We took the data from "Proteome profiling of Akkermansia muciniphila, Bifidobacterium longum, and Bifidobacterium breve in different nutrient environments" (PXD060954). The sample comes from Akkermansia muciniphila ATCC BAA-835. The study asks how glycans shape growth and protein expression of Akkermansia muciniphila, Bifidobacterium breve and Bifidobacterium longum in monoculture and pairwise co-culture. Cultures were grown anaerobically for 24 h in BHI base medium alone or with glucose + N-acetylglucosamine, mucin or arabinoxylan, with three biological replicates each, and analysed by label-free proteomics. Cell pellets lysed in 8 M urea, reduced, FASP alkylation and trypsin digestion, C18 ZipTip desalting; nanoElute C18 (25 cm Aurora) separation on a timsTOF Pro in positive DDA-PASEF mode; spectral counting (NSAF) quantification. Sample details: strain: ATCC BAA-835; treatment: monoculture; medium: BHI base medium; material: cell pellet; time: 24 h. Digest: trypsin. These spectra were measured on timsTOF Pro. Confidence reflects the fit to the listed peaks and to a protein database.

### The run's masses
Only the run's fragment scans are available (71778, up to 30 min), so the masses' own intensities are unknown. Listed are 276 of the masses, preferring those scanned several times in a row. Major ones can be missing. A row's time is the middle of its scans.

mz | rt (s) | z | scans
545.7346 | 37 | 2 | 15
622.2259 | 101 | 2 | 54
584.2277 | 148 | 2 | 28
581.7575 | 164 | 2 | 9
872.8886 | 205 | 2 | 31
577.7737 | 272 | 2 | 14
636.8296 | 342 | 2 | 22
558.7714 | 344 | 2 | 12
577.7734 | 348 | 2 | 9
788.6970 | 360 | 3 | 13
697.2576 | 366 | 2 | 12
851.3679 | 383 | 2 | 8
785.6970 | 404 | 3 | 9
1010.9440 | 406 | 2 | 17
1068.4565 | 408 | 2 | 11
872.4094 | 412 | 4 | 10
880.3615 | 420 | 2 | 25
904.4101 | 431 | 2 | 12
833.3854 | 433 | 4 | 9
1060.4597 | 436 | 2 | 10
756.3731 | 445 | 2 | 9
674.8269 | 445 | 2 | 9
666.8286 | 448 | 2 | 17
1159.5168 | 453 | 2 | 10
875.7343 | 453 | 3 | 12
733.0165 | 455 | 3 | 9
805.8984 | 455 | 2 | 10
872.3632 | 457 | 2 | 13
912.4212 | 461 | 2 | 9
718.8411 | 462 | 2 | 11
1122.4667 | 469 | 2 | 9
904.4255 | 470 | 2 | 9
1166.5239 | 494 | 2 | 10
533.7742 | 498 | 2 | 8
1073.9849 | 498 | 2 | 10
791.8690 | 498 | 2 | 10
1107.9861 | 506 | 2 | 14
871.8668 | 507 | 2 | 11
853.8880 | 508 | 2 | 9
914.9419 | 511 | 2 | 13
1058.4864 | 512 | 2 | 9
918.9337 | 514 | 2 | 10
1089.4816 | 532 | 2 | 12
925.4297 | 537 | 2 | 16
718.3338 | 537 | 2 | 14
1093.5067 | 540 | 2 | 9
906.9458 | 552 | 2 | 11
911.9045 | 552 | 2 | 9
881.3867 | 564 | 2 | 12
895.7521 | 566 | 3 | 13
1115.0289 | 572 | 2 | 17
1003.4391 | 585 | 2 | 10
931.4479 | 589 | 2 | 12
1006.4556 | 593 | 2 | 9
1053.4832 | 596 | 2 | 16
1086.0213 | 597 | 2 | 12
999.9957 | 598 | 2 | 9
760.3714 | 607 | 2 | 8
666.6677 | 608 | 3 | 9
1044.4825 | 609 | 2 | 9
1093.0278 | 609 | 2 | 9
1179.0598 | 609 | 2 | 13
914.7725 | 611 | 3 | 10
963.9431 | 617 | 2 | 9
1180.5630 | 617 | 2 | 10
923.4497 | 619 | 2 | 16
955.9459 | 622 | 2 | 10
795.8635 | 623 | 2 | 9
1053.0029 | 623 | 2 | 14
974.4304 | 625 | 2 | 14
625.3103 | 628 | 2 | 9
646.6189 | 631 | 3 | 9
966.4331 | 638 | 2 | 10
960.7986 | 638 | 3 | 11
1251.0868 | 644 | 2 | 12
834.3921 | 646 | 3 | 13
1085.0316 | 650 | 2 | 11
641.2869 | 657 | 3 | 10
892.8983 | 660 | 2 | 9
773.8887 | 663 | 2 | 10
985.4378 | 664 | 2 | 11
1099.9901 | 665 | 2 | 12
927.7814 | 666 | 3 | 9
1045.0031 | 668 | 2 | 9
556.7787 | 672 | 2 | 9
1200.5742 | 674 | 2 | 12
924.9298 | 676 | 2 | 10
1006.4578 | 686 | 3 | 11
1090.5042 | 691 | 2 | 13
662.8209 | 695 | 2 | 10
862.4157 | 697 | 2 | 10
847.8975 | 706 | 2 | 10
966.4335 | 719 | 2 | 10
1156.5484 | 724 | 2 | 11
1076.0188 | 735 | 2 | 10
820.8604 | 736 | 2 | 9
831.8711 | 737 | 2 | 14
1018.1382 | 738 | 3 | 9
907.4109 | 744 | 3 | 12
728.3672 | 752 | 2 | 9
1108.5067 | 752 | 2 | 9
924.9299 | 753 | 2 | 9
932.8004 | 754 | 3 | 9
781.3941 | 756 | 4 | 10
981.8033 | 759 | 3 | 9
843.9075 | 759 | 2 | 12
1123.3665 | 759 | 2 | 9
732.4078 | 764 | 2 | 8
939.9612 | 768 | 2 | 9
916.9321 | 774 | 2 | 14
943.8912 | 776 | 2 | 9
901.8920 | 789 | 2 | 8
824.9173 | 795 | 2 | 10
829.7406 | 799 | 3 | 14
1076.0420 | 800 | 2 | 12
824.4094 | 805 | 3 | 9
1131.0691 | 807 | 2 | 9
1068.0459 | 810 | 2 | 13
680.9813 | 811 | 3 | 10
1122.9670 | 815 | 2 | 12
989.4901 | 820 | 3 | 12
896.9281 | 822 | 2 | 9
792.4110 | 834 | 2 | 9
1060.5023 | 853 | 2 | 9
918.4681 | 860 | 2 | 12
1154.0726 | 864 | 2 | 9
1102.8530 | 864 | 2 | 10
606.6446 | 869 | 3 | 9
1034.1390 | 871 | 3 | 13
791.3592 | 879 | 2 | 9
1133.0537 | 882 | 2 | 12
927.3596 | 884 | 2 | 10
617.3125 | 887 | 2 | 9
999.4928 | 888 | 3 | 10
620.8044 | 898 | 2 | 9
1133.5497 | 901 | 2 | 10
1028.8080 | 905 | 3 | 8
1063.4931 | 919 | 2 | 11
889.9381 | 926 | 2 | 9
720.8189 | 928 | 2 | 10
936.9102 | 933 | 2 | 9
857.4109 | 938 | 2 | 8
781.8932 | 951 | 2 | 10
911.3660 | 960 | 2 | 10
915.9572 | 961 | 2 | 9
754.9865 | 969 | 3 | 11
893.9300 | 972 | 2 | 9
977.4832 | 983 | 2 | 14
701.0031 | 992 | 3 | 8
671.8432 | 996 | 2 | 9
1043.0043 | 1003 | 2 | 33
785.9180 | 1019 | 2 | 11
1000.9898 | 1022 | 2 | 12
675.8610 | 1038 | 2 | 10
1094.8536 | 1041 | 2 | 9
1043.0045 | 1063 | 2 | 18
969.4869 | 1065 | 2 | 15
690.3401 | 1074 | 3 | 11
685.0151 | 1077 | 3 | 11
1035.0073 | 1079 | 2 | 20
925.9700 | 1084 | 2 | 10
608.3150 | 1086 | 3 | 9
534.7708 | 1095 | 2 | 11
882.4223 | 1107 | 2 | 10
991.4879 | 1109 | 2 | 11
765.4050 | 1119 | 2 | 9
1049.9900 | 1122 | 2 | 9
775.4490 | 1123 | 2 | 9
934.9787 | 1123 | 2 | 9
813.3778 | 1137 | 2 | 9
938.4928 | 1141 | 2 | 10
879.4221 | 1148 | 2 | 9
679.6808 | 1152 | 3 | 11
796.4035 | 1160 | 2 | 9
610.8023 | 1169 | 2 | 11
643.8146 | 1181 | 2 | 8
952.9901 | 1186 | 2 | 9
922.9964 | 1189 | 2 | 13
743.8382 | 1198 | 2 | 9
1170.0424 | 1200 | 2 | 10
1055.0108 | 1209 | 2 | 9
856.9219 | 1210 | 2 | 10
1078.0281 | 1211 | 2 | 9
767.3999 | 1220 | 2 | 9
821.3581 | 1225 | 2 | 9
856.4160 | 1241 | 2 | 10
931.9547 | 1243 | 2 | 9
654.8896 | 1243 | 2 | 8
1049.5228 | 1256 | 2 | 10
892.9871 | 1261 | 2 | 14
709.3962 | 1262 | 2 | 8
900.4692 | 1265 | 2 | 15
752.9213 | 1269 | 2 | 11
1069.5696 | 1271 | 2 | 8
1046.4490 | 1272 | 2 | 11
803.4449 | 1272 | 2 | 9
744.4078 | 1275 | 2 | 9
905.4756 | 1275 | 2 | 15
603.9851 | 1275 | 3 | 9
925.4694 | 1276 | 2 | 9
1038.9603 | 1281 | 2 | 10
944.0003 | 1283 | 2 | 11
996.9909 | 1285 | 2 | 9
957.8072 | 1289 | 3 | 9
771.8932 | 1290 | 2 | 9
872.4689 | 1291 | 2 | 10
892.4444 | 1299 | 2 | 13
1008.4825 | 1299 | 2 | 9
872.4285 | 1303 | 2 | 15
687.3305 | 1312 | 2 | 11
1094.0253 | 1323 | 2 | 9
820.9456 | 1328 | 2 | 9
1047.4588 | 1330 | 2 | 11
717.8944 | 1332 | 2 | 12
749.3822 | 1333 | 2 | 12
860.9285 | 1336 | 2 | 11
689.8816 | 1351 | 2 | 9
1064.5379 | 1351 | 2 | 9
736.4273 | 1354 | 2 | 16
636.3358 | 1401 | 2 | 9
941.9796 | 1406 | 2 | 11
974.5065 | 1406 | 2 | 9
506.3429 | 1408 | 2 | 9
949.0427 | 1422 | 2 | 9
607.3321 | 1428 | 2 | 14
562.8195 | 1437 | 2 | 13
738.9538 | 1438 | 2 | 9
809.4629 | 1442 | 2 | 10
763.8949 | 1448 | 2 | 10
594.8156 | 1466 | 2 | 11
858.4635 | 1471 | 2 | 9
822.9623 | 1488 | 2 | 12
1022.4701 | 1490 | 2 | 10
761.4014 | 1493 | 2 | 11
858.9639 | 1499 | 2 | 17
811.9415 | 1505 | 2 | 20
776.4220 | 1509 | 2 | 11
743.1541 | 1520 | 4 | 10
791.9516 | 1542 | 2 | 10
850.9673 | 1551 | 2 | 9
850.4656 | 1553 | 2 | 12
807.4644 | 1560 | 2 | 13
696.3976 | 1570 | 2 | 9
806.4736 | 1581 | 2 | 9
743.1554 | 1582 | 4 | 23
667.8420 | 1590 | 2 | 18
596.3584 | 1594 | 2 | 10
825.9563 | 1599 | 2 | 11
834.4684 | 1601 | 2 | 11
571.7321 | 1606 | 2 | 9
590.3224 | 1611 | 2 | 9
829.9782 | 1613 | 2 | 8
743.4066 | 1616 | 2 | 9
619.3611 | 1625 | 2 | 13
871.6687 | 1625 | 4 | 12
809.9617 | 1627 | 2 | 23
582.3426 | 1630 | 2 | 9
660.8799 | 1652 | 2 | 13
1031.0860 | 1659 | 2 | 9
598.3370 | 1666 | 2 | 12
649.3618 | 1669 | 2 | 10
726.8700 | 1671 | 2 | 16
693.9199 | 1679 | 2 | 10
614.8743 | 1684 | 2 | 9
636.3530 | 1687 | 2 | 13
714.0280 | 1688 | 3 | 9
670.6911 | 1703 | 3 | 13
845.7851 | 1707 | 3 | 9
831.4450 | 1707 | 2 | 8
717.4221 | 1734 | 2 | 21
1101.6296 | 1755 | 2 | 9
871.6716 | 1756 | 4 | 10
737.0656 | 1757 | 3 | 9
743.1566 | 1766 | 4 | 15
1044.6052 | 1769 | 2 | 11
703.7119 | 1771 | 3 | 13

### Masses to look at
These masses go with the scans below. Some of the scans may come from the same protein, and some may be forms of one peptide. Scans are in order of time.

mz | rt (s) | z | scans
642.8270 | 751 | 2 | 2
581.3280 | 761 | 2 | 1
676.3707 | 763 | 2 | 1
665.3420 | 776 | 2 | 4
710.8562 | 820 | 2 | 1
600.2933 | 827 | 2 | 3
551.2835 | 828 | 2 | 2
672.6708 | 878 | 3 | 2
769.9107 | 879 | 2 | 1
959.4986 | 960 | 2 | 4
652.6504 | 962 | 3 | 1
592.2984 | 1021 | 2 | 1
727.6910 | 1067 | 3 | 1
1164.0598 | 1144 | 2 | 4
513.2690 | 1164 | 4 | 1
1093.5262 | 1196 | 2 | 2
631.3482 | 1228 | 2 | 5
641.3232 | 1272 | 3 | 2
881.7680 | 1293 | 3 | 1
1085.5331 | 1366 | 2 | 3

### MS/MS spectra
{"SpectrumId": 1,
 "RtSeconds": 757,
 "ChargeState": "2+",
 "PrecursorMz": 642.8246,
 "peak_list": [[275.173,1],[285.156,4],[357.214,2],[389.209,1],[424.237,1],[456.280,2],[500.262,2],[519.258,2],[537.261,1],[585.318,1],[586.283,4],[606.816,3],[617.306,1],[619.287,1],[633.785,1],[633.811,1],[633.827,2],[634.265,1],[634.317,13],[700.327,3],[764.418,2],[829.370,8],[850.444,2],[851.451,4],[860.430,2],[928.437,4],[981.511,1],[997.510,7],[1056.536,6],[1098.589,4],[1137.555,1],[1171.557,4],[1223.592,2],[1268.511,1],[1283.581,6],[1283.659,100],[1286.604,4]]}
Peaks accounted for: 275.173 is y3, 537.261 is y5, 700.327 is y6, 829.370 is y7, 928.437 is y8, 1056.536 is y9, 1171.557 is y10, 586.283 is y10^2, 357.214 is b3, 456.280 is b4, 585.318 is b5, 519.258 is y5-H2O, 634.317 is precursor-NH3^2
Proposed peptide: LDKVEYFDAGK, probability 0.99

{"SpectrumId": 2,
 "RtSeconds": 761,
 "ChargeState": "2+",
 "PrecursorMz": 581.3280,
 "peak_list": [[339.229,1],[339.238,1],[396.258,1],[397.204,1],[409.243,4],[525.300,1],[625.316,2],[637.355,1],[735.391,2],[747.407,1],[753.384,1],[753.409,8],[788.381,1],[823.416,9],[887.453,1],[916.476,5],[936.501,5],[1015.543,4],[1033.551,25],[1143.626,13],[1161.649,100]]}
Peaks accounted for: 409.243 is y3, 637.355 is y5, 823.416 is y7, 936.501 is y8, 1033.551 is y9, 339.238 is b3, 396.258 is b4, 525.300 is b5, 753.409 is b7, 916.476 is b8, 1015.543 is b9, 735.391 is b7-H2O, 1161.649 is precursor, 397.204 is int PIGE, 625.316 is int PIGELD
Proposed peptide: KPIGELDYVK, probability 0.99

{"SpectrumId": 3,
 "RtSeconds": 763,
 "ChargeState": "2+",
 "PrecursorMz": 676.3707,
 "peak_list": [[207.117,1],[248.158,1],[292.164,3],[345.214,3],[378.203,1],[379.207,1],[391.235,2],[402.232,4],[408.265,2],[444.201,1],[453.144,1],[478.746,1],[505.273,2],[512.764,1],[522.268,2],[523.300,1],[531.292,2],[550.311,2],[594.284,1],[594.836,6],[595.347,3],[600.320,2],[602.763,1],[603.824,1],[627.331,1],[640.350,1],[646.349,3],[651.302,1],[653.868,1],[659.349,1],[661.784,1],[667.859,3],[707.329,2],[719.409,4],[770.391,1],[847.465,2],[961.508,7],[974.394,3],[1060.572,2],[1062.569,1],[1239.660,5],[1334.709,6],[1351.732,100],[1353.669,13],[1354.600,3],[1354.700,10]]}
Peaks accounted for: 248.158 is y2, 345.214 is y3, 402.232 is y4, 719.409 is y7, 847.465 is y8, 961.508 is y9, 1060.572 is y10, 594.836 is y11^2, 292.164 is b2, 391.235 is b3, 505.273 is b4, 531.292 is y5-H2O, 522.268 is y10-NH3^2, 667.859 is precursor-NH3^2, 1351.732 is precursor
Proposed peptide: YKVNQVAFGPTK, probability 0.99

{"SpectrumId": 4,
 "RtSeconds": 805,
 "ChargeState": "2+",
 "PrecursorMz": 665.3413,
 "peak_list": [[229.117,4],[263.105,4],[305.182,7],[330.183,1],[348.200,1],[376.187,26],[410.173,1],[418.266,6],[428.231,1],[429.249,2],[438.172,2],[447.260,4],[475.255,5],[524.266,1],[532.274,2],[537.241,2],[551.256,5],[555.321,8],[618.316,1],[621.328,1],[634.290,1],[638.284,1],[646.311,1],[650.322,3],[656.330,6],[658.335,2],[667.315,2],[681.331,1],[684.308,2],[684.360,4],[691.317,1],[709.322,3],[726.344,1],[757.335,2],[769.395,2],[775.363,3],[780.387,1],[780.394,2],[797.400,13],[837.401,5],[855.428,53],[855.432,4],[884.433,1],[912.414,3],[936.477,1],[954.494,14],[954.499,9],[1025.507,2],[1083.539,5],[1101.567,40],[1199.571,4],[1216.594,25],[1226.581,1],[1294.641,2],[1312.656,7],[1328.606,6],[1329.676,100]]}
Peaks accounted for: 305.182 is y3, 418.266 is y4, 555.321 is y5, 684.360 is y6, 855.432 is y8, 954.499 is y9, 1101.567 is y10, 1216.594 is y11, 229.117 is b2, 376.187 is b3, 475.255 is b4, 532.274 is b5, 646.311 is b6, 775.363 is b7, 912.414 is b8, 1025.507 is b9, 780.394 is y7-H2O, 936.477 is y9-H2O, 1083.539 is y10-H2O, 1199.571 is y11-NH3, 447.260 is a4, 656.330 is precursor-H2O^2, 1329.676 is precursor, 438.172 is int GNEH
Proposed peptide: IDFVGNEHISAK, probability 0.99

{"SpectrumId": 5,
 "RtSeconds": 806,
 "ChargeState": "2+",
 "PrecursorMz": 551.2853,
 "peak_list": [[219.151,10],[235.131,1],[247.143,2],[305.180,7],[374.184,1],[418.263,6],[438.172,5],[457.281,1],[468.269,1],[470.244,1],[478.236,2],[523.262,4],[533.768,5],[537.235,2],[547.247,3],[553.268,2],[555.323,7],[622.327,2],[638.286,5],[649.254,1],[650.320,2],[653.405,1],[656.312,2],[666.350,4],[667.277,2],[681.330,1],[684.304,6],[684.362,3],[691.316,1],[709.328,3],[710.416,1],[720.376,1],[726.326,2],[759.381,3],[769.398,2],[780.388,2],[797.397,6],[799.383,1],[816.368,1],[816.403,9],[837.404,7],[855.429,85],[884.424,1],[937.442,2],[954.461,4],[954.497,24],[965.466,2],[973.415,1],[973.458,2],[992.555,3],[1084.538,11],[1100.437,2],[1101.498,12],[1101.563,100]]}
Against scan 4, this peptide measures about 228.11 Da lighter. The peaks in common include scan 4's y3, y4, y5, y6, y8 and y9. Shifted by that mass: that scan's b4 to 247.143 (b2 here), b7 to 547.247 (b5 here), b8 to 684.304 (b6 here), b9 to 797.397 (b7 here).
Peaks accounted for: 305.180 is y3, 418.263 is y4, 555.323 is y5, 684.362 is y6, 855.429 is y8, 954.497 is y9, 247.143 is b2, 547.247 is b5, 684.304 is b6, 797.397 is b7, 884.424 is b8, 478.236 is b9^2, 666.350 is y6-H2O, 780.388 is y7-H2O, 667.277 is b6-NH3, 937.442 is b9-H2O, 219.151 is a2, 656.312 is a6, 769.398 is a7, 1101.563 is precursor, 438.172 is int GNEH
Proposed peptide: FVGNEHISAK, probability 0.99

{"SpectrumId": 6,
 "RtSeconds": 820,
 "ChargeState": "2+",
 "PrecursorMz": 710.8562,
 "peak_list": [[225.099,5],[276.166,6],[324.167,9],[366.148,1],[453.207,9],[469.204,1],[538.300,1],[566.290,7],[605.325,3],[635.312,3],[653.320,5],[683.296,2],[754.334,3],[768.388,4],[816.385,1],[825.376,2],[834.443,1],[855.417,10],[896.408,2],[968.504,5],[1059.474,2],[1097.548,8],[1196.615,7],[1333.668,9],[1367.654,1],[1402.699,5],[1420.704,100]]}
Peaks accounted for: 276.166 is y2, 605.325 is y5, 768.388 is y6, 855.417 is y7, 968.504 is y8, 1097.548 is y9, 1196.615 is y10, 1333.668 is y11, 225.099 is b2, 324.167 is b3, 453.207 is b4, 566.290 is b5, 653.320 is b6, 816.385 is b7, 635.312 is b6-H2O, 538.300 is a5, 1420.704 is precursor
Proposed peptide: SHVELSYTIDTR, probability 0.99

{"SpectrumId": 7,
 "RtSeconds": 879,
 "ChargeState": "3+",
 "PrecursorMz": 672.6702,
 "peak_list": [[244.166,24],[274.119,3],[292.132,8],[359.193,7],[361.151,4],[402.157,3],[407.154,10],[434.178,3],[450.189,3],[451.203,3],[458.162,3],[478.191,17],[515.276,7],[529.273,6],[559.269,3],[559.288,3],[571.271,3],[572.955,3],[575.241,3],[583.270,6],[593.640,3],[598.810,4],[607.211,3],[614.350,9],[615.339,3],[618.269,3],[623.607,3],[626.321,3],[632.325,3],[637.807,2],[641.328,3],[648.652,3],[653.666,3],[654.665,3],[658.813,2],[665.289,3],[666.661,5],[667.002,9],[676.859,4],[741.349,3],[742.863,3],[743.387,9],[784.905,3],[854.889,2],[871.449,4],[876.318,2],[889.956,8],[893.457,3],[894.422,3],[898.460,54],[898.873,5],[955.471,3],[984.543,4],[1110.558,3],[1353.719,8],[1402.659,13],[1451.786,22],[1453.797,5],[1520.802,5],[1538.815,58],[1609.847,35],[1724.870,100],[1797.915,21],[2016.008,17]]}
Peaks accounted for: 244.166 is y2, 359.193 is y3, 515.276 is y5, 614.350 is y6, 743.387 is y7, 871.449 is y8, 984.543 is y9, 598.810 is y11^2, 676.859 is y12^2, 1451.786 is y13, 1538.815 is y14, 1609.847 is y15, 1724.870 is y16, 898.460 is y17^2, 653.666 is y18^3, 292.132 is b3, 407.154 is b4, 478.191 is b5, 1402.659 is b13, 1520.802 is y14-H2O, 889.956 is y17-NH3^2, 274.119 is b3-H2O, 742.863 is b14-NH3^2, 666.661 is precursor-H2O^3, 667.002 is precursor-NH3^3, 2016.008 is precursor, 583.270 is int PDIQE
Proposed peptide: GYADASVRPDIQEVGVDPK, probability 0.99

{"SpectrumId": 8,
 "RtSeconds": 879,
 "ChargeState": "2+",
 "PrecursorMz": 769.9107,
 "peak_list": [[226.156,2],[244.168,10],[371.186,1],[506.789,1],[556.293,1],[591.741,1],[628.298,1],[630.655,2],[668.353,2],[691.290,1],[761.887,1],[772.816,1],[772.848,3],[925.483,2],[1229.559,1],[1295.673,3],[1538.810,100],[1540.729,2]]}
Peaks accounted for: 244.168 is y2, 925.483 is b8, 1295.673 is b12, 226.156 is y2-H2O, 668.353 is y12-NH3^2, 1538.810 is precursor
Proposed peptide: SVRPDIQEVGVDPK, probability 0.40

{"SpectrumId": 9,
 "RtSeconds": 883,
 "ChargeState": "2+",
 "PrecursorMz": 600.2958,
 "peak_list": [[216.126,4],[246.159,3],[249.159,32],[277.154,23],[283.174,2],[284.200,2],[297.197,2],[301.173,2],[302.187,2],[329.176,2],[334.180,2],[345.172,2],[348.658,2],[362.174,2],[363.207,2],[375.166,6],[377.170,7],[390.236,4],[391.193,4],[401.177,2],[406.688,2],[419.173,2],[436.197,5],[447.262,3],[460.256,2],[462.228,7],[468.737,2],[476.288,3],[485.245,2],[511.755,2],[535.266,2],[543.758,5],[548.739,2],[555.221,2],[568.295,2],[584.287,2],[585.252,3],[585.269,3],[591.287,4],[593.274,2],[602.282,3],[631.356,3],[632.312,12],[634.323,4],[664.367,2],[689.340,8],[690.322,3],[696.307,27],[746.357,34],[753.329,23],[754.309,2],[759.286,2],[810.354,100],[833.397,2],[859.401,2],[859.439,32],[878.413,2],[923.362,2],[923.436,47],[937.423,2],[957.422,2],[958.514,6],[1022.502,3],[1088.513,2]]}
Peaks accounted for: 436.197 is y3, 696.307 is y5, 348.658 is y5^2, 753.329 is y6, 377.170 is y6^2, 810.354 is y7, 923.436 is y8, 462.228 is y8^2, 543.758 is y9^2, 277.154 is b2, 390.236 is b3, 447.262 is b4, 419.173 is y3-NH3, 632.312 is y5-CH4SO, 345.172 is y6-CH4SO^2, 746.357 is y7-CH4SO, 859.439 is y8-CH4SO, 1022.502 is y9-CH4SO, 511.755 is y9-CH4SO^2, 249.159 is a2, 568.295 is precursor-CH4SO^2, 591.287 is precursor-H2O^2, 375.166 is int PYN
Proposed peptide: LYLGGPYNM(ox)R, probability 0.99

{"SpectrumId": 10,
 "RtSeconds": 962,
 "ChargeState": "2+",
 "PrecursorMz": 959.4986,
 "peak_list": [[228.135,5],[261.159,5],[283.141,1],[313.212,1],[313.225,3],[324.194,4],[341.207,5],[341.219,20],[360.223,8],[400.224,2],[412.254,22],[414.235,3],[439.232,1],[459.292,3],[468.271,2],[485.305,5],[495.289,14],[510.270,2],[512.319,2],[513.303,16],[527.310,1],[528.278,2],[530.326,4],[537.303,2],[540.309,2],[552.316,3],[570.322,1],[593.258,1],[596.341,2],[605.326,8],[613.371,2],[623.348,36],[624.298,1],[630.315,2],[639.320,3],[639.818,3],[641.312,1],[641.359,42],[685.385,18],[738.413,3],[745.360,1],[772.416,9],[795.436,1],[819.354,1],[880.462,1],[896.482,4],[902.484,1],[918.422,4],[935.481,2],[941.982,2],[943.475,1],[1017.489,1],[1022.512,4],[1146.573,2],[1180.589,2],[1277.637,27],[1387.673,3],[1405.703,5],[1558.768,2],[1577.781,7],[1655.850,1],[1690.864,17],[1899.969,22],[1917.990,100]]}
Peaks accounted for: 261.159 is y2, 360.223 is y3, 459.292 is y4, 685.385 is y6, 772.416 is y7, 935.481 is y8, 1022.512 is y9, 1180.589 is y11, 1277.637 is y12, 639.320 is y12^2, 1405.703 is y13, 1577.781 is y15, 1690.864 is y16, 902.484 is y17^2, 228.135 is b2, 341.219 is b3, 412.254 is b4, 513.303 is b5, 641.359 is b6, 738.413 is b7, 795.436 is b8, 896.482 is b9, 1146.573 is b11, 1558.768 is b15, 570.322 is y5-H2O, 630.315 is y12-H2O^2, 1387.673 is y13-H2O, 745.360 is y14-NH3^2, 324.194 is b3-NH3, 495.289 is b5-H2O, 623.348 is b6-H2O, 313.225 is a3, 485.305 is a5, 1917.990 is precursor, 283.141 is int QPG, 414.235 is int LATQ, 593.258 is int PGTSYS, 639.818 is y12^2 isotope
Proposed peptide: NLLATQPGTSYSPEVVNK, probability 0.99

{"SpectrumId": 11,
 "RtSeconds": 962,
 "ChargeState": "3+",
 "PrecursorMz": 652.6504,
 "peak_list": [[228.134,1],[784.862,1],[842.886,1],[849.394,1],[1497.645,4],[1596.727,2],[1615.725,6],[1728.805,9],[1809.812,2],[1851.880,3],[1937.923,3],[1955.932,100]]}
Peaks accounted for: 1615.725 is y15, 1728.805 is y16, 228.134 is b2, 1497.645 is b14, 1596.727 is b15, 1809.812 is b17, 1955.932 is precursor
Proposed peptide: NLLATQPGTSYSPEVVNK + a calcium ion in place of two protons (+37.947 Da) (site open), probability 0.40

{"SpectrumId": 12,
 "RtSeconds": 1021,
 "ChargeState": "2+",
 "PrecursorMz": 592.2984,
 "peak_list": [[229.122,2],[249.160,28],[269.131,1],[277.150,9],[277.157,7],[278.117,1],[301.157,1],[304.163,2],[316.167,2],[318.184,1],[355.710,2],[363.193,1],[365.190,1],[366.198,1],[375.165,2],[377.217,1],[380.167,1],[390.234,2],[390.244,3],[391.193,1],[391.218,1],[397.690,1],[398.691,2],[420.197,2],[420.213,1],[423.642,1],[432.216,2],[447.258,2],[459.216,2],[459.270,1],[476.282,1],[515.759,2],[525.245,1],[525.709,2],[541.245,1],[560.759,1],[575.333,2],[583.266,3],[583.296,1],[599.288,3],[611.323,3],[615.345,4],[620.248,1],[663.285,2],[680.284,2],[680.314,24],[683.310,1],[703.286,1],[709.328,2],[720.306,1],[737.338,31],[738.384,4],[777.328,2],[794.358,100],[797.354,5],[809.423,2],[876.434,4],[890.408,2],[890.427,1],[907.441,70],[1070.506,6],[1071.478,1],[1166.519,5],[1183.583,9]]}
Against scan 9, this peptide measures about 15.99 Da lighter. Recurring here: scan 9's b2, b3 and b4. Moved by the same mass: that scan's y3 to 420.197, y5 to 680.314, y6 to 737.338, y7 to 794.358, y8 to 907.441.
Peaks accounted for: 420.197 is y3, 583.266 is y4, 680.314 is y5, 737.338 is y6, 794.358 is y7, 907.441 is y8, 1070.506 is y9, 277.157 is b2, 390.234 is b3, 447.258 is b4, 663.285 is y5-NH3, 720.306 is y6-NH3, 777.328 is y7-NH3, 890.427 is y8-NH3, 249.160 is a2, 583.296 is precursor-H2O^2, 1183.583 is precursor, 375.165 is int PYN
Proposed peptide: LYLGGPYNMR, probability 0.99

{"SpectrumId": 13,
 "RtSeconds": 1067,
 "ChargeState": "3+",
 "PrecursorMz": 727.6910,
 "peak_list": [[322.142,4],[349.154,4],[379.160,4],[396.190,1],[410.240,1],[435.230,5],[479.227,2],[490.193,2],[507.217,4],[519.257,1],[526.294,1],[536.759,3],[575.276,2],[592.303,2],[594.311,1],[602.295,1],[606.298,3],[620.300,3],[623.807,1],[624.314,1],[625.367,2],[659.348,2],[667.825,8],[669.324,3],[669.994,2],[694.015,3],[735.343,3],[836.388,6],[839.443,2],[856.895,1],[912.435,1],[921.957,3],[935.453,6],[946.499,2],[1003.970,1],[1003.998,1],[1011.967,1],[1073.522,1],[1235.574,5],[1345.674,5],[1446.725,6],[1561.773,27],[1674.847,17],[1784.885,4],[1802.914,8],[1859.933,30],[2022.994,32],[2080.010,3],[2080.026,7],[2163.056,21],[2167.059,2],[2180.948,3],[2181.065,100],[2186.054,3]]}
Peaks accounted for: 435.230 is y3, 606.298 is y5, 735.343 is y6, 836.388 is y7, 935.453 is y8, 536.759 is y9^2, 1235.574 is y10, 667.825 is y11^2, 1561.773 is y13, 1674.847 is y14, 1802.914 is y15, 1859.933 is y16, 2022.994 is y17, 2080.026 is y18, 694.015 is y18^3, 322.142 is b3, 379.160 is b4, 507.217 is b5, 620.300 is b6, 946.499 is b9, 623.807 is b11^2, 1345.674 is b12, 1446.725 is b13, 1784.885 is y15-H2O, 921.957 is y16-NH3^2, 490.193 is b5-NH3, 602.295 is b6-H2O, 592.303 is a6, 2181.065 is precursor, 624.314 is b11^2 isotope
Proposed peptide: TGYGQINIVYHVTEGNPYR, probability 0.99

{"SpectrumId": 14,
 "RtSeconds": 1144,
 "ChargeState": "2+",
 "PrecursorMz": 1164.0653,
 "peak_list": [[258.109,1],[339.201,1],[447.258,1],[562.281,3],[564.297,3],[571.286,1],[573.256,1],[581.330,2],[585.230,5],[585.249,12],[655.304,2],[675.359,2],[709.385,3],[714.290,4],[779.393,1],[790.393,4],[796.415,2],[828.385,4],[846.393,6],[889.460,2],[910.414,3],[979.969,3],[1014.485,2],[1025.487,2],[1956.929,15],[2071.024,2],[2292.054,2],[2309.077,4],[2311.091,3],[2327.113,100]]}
Peaks accounted for: 447.258 is y4, 562.281 is y5, 675.359 is y6, 790.393 is y7, 889.460 is y8, 1956.929 is y18, 258.109 is b2, 581.330 is b5, 709.385 is b6, 796.415 is b7, 1025.487 is b9, 564.297 is b5-NH3, 779.393 is b7-NH3, 2327.113 is precursor, 339.201 is int PLQ, 655.304 is int PLQSND
Proposed peptide: QELPLQSNDPMNAVDLDTAQK, probability 0.99

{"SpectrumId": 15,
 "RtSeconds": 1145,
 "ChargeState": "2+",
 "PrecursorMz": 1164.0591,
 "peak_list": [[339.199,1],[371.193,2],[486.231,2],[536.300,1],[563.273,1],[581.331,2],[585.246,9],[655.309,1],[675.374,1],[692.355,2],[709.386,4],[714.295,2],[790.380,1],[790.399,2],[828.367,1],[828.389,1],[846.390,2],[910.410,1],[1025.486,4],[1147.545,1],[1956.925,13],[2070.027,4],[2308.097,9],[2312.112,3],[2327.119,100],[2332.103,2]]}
Same precursor as scan 14 and at about the same time. The peaks in common include that scan's b5, b6, b9, y6, y7 and y18.
Peaks accounted for: 675.374 is y6, 790.399 is y7, 1956.925 is y18, 2070.027 is y19, 371.193 is b3, 581.331 is b5, 709.386 is b6, 1025.486 is b9, 692.355 is b6-NH3, 2327.119 is precursor
Proposed peptide: QELPLQSNDPMNAVDLDTAQK, probability 0.90

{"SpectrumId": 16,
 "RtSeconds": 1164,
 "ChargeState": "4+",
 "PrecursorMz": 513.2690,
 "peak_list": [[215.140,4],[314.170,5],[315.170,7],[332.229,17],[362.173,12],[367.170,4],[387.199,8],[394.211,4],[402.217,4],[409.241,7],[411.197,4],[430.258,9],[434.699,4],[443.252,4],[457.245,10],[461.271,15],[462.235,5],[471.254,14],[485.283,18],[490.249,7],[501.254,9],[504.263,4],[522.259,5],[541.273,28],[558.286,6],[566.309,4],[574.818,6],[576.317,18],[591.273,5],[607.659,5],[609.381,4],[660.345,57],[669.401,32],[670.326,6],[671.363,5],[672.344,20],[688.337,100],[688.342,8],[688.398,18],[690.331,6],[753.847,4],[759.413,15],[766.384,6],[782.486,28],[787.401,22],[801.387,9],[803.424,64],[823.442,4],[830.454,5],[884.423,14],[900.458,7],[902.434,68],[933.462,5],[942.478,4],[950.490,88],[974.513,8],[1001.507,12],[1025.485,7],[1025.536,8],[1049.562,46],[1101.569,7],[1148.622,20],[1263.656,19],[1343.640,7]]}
Peaks accounted for: 332.229 is y3, 461.271 is y4, 688.398 is y6, 803.424 is y7, 402.217 is y7^2, 950.490 is y8, 1049.562 is y9, 1148.622 is y10, 574.818 is y10^2, 1263.656 is y11, 387.199 is b3, 541.273 is b5, 688.342 is b6, 787.401 is b7, 394.211 is b7^2, 902.434 is b8, 1001.507 is b9, 501.254 is b9^2, 558.286 is y5-NH3, 671.363 is y6-NH3, 933.462 is y8-NH3, 566.309 is y10-NH3^2, 823.442 is y15-H2O^2, 670.326 is b6-H2O, 884.423 is b8-H2O, 660.345 is a6, 759.413 is a7, 1025.536 is precursor^2, 314.170 is int VDV, 362.173 is int FVD
Proposed peptide: TERPGFVDVVFDINEGKK, probability 0.99

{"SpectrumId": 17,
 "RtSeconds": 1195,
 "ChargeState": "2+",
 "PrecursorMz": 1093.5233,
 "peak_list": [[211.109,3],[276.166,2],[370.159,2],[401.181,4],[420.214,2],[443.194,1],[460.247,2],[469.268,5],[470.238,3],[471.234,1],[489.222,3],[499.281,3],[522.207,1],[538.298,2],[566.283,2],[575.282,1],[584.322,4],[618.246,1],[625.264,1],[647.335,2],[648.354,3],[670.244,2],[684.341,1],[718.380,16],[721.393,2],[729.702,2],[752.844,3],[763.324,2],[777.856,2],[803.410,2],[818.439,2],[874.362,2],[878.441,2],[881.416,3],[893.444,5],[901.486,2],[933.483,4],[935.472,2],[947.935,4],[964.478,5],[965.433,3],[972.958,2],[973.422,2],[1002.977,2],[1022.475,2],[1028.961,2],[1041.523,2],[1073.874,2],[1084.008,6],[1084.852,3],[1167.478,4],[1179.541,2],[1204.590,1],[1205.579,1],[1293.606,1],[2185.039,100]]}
Peaks accounted for: 276.166 is y2, 420.214 is y4, 647.335 is y6, 718.380 is y7, 1293.606 is y12, 972.958 is y17^2, 469.268 is b4, 893.444 is b7, 566.283 is b5-NH3
Proposed peptide: LQNLNYFDM(ox)VDVAQVGSTR, probability 0.80

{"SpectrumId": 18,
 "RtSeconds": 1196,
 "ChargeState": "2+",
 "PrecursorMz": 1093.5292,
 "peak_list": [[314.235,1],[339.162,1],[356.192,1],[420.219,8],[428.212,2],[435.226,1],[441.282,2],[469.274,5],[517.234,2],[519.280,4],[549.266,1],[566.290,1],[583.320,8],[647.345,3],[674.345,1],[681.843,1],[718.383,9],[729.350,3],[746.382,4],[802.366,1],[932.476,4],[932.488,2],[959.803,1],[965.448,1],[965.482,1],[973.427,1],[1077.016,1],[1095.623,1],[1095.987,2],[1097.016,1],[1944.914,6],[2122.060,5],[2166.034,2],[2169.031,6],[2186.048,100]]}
Peaks accounted for: 420.219 is y4, 519.280 is y5, 647.345 is y6, 718.383 is y7, 932.476 is y9, 802.366 is y14^2, 1944.914 is y17, 356.192 is b3, 469.274 is b4, 583.320 is b5, 746.382 is b6, 339.162 is b3-NH3, 566.290 is b5-NH3, 729.350 is b6-NH3, 441.282 is a4, 2186.048 is precursor
Proposed peptide: LQNLNYFDM(ox)VDVAQVGSTR, probability 0.99

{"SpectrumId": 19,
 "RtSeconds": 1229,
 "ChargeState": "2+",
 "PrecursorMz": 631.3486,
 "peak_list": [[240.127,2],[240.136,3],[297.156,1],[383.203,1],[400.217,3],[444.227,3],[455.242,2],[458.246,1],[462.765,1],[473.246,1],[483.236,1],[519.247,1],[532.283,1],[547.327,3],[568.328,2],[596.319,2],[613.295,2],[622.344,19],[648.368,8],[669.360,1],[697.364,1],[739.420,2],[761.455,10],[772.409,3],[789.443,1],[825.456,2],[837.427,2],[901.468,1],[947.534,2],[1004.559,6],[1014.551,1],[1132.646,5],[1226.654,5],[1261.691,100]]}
Peaks accounted for: 547.327 is y4, 648.368 is y5, 761.455 is y6, 947.534 is y7, 1004.559 is y8, 1132.646 is y9, 901.468 is b7, 1014.551 is b8, 240.136 is b2-H2O, 297.156 is b3-H2O, 483.236 is b4-H2O, 596.319 is b5-H2O, 697.364 is b6-H2O, 622.344 is precursor-H2O^2, 1261.691 is precursor
Proposed peptide: EKGWLTWITK, probability 0.99

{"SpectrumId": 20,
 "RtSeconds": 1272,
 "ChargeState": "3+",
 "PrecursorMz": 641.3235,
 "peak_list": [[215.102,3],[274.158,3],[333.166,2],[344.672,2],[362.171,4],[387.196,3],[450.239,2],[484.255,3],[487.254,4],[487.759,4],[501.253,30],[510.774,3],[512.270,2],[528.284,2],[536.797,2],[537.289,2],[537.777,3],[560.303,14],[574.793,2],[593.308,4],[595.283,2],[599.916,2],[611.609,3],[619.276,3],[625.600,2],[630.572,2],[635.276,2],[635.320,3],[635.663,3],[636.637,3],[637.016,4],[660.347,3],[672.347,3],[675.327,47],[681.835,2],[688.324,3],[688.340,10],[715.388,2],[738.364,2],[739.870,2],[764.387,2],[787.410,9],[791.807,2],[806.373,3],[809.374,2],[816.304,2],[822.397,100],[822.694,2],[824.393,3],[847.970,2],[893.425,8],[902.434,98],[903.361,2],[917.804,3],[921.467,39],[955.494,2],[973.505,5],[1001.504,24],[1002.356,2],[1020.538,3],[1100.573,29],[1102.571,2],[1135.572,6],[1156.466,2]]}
Compared with scan 16, this peptide measures about 128.10 Da lighter. Shared peaks include scan 16's b3, b6, b7, b8, b9 and b9^2. Shifted by that mass: scan 16's y6 to 560.303 (y5 here), y7 to 675.327 (y6 here), y8 to 822.397 (y7 here), y9 to 921.467 (y8 here), y10 to 1020.538 (y9 here).
Peaks accounted for: 560.303 is y5, 675.327 is y6, 822.397 is y7, 921.467 is y8, 1020.538 is y9, 510.774 is y9^2, 1135.572 is y10, 387.196 is b3, 484.255 is b4, 688.340 is b6, 344.672 is b6^2, 787.410 is b7, 902.434 is b8, 1001.504 is b9, 501.253 is b9^2, 1100.573 is b10, 681.835 is b12^2, 660.347 is a6, 973.505 is a9, 635.320 is precursor-H2O^3, 215.102 is int VD, 362.171 is int FVD
Proposed peptide: TERPGFVDVVFDINEGK, probability 0.99

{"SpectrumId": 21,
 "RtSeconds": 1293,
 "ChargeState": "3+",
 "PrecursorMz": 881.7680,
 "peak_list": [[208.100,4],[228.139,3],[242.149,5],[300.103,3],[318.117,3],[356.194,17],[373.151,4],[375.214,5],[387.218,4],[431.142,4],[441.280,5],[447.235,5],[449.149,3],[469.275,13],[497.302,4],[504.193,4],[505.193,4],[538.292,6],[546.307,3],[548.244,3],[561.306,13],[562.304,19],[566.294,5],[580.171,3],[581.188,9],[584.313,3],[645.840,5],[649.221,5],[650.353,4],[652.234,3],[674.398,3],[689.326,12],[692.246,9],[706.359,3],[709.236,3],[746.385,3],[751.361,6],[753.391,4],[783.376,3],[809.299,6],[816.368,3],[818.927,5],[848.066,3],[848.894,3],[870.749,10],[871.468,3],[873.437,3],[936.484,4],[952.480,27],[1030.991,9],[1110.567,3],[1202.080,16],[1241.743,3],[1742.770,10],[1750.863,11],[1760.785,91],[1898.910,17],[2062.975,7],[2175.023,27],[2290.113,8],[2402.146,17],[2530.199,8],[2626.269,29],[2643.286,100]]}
Relative to scan 18, the neutral mass is about 457.24 Da heavier. The peaks in common include scan 18's b3, b4 and b6. Shifted by that mass, divided by the ion's charge: scan 18's y14^2 to 1030.991 (y18^2 here), y17 to 2402.146 (y21 here).
Peaks accounted for: 375.214 is y6^2, 447.235 is y8^2, 645.840 is y12^2, 1030.991 is y18^2, 2175.023 is y19, 2402.146 is y21, 2530.199 is y22, 242.149 is b2, 356.194 is b3, 469.275 is b4, 746.385 is b6, 1750.863 is b15, 566.294 is b5-NH3, 441.280 is a4, 2643.286 is precursor
Proposed peptide: LQNLNYFDMVDVAQVGSTRPGYR, probability 0.90

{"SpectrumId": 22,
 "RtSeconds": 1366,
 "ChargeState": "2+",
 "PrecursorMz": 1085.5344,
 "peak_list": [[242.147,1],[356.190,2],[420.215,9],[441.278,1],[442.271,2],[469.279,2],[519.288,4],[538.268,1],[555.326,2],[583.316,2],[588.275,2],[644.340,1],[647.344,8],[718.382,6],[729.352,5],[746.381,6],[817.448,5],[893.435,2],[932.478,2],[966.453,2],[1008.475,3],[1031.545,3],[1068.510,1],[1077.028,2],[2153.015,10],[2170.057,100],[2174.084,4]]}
Relative to scan 18, the neutral mass is about 15.99 Da lighter. The peaks in common include scan 18's b4, b5, b6, y4, y5, y6, y7 and y9.
Peaks accounted for: 420.215 is y4, 519.288 is y5, 647.344 is y6, 718.382 is y7, 817.448 is y8, 932.478 is y9, 1031.545 is y10, 242.147 is b2, 356.190 is b3, 469.279 is b4, 583.316 is b5, 746.381 is b6, 1008.475 is b8, 729.352 is b6-NH3, 441.278 is a4, 555.326 is a5, 1077.028 is precursor-NH3^2, 2170.057 is precursor
Proposed peptide: LQNLNYFDMVDVAQVGSTR, probability 0.99

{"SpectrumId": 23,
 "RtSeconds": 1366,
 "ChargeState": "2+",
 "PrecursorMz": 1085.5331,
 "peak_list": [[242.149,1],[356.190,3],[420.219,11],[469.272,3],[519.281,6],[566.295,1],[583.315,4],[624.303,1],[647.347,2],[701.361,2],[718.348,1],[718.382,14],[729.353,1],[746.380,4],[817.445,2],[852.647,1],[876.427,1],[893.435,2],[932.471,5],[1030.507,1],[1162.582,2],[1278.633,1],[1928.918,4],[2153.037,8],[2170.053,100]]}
The same precursor as scan 22 and at about the same time. The peaks in common include scan 22's b5, b6, y4, y5, y6, y7, y8 and y9.
Peaks accounted for: 420.219 is y4, 519.281 is y5, 647.347 is y6, 718.382 is y7, 817.445 is y8, 932.471 is y9, 1162.582 is y11, 1928.918 is y17, 242.149 is b2, 356.190 is b3, 469.272 is b4, 583.315 is b5, 746.380 is b6, 893.435 is b7, 701.361 is y7-NH3, 566.295 is b5-NH3, 729.353 is b6-NH3, 876.427 is b7-NH3, 2170.053 is precursor
Proposed peptide: LQNLNYFDMVDVAQVGSTR, probability 0.99

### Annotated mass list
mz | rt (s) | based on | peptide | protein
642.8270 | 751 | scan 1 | LDKVEYFDAGK | Outer membrane protein assembly factor BamA (B2UQZ4)
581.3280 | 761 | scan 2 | KPIGELDYVK | Outer membrane protein assembly factor BamA (B2UQZ4)
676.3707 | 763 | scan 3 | YKVNQVAFGPTK | Outer membrane protein assembly factor BamA (B2UQZ4)
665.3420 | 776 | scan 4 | IDFVGNEHISAK | Outer membrane protein assembly factor BamA (B2UQZ4)
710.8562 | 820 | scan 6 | SHVELSYTIDTR | Outer membrane protein assembly factor BamA (B2UQZ4)
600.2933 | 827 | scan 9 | LYLGGPYNM(ox)R | Outer membrane protein assembly factor BamA (B2UQZ4)
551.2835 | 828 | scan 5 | FVGNEHISAK | Outer membrane protein assembly factor BamA (B2UQZ4)
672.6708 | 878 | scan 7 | GYADASVRPDIQEVGVDPK | Outer membrane protein assembly factor BamA (B2UQZ4)
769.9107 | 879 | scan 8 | SVRPDIQEVGVDPK (only a guess) | Outer membrane protein assembly factor BamA (B2UQZ4), if the peptide is right
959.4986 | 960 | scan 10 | NLLATQPGTSYSPEVVNK | Outer membrane protein assembly factor BamA (B2UQZ4)
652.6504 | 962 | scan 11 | NLLATQPGTSYSPEVVNK with a calcium ion in place of two protons (+37.947 Da); the site is not settled (only a guess) | Outer membrane protein assembly factor BamA (B2UQZ4), if the peptide is right
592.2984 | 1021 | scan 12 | LYLGGPYNMR | Outer membrane protein assembly factor BamA (B2UQZ4)
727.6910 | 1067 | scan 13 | TGYGQINIVYHVTEGNPYR | Outer membrane protein assembly factor BamA (B2UQZ4)
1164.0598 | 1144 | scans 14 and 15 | QELPLQSNDPMNAVDLDTAQK | Outer membrane protein assembly factor BamA (B2UQZ4)
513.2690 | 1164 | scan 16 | TERPGFVDVVFDINEGKK | Outer membrane protein assembly factor BamA (B2UQZ4)
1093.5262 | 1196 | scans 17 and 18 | LQNLNYFDM(ox)VDVAQVGSTR | Outer membrane protein assembly factor BamA (B2UQZ4)
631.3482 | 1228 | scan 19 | EKGWLTWITK | Outer membrane protein assembly factor BamA (B2UQZ4)
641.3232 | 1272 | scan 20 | TERPGFVDVVFDINEGK | Outer membrane protein assembly factor BamA (B2UQZ4)
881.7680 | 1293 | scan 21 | LQNLNYFDMVDVAQVGSTRPGYR | Outer membrane protein assembly factor BamA (B2UQZ4)
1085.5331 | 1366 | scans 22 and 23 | LQNLNYFDMVDVAQVGSTR | Outer membrane protein assembly factor BamA (B2UQZ4)

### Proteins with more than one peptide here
- Scans 1, 2, 3, 4, 5, 6, 7, 9, 10, 12, 13, 14, 15, 16, 18, 19, 20, 21, 22 and 23: 16 peptides of Outer membrane protein assembly factor BamA (Amuc_1053, B2UQZ4). These scans cover residues 84-101, 200-217, 223-234, 244-253, 283-293, 311-322, 361-398, 417-437, 439-461, 571-580, 610-621 and 690-699 of its 807 residues. Scans 8, 11 and 17 may belong here too.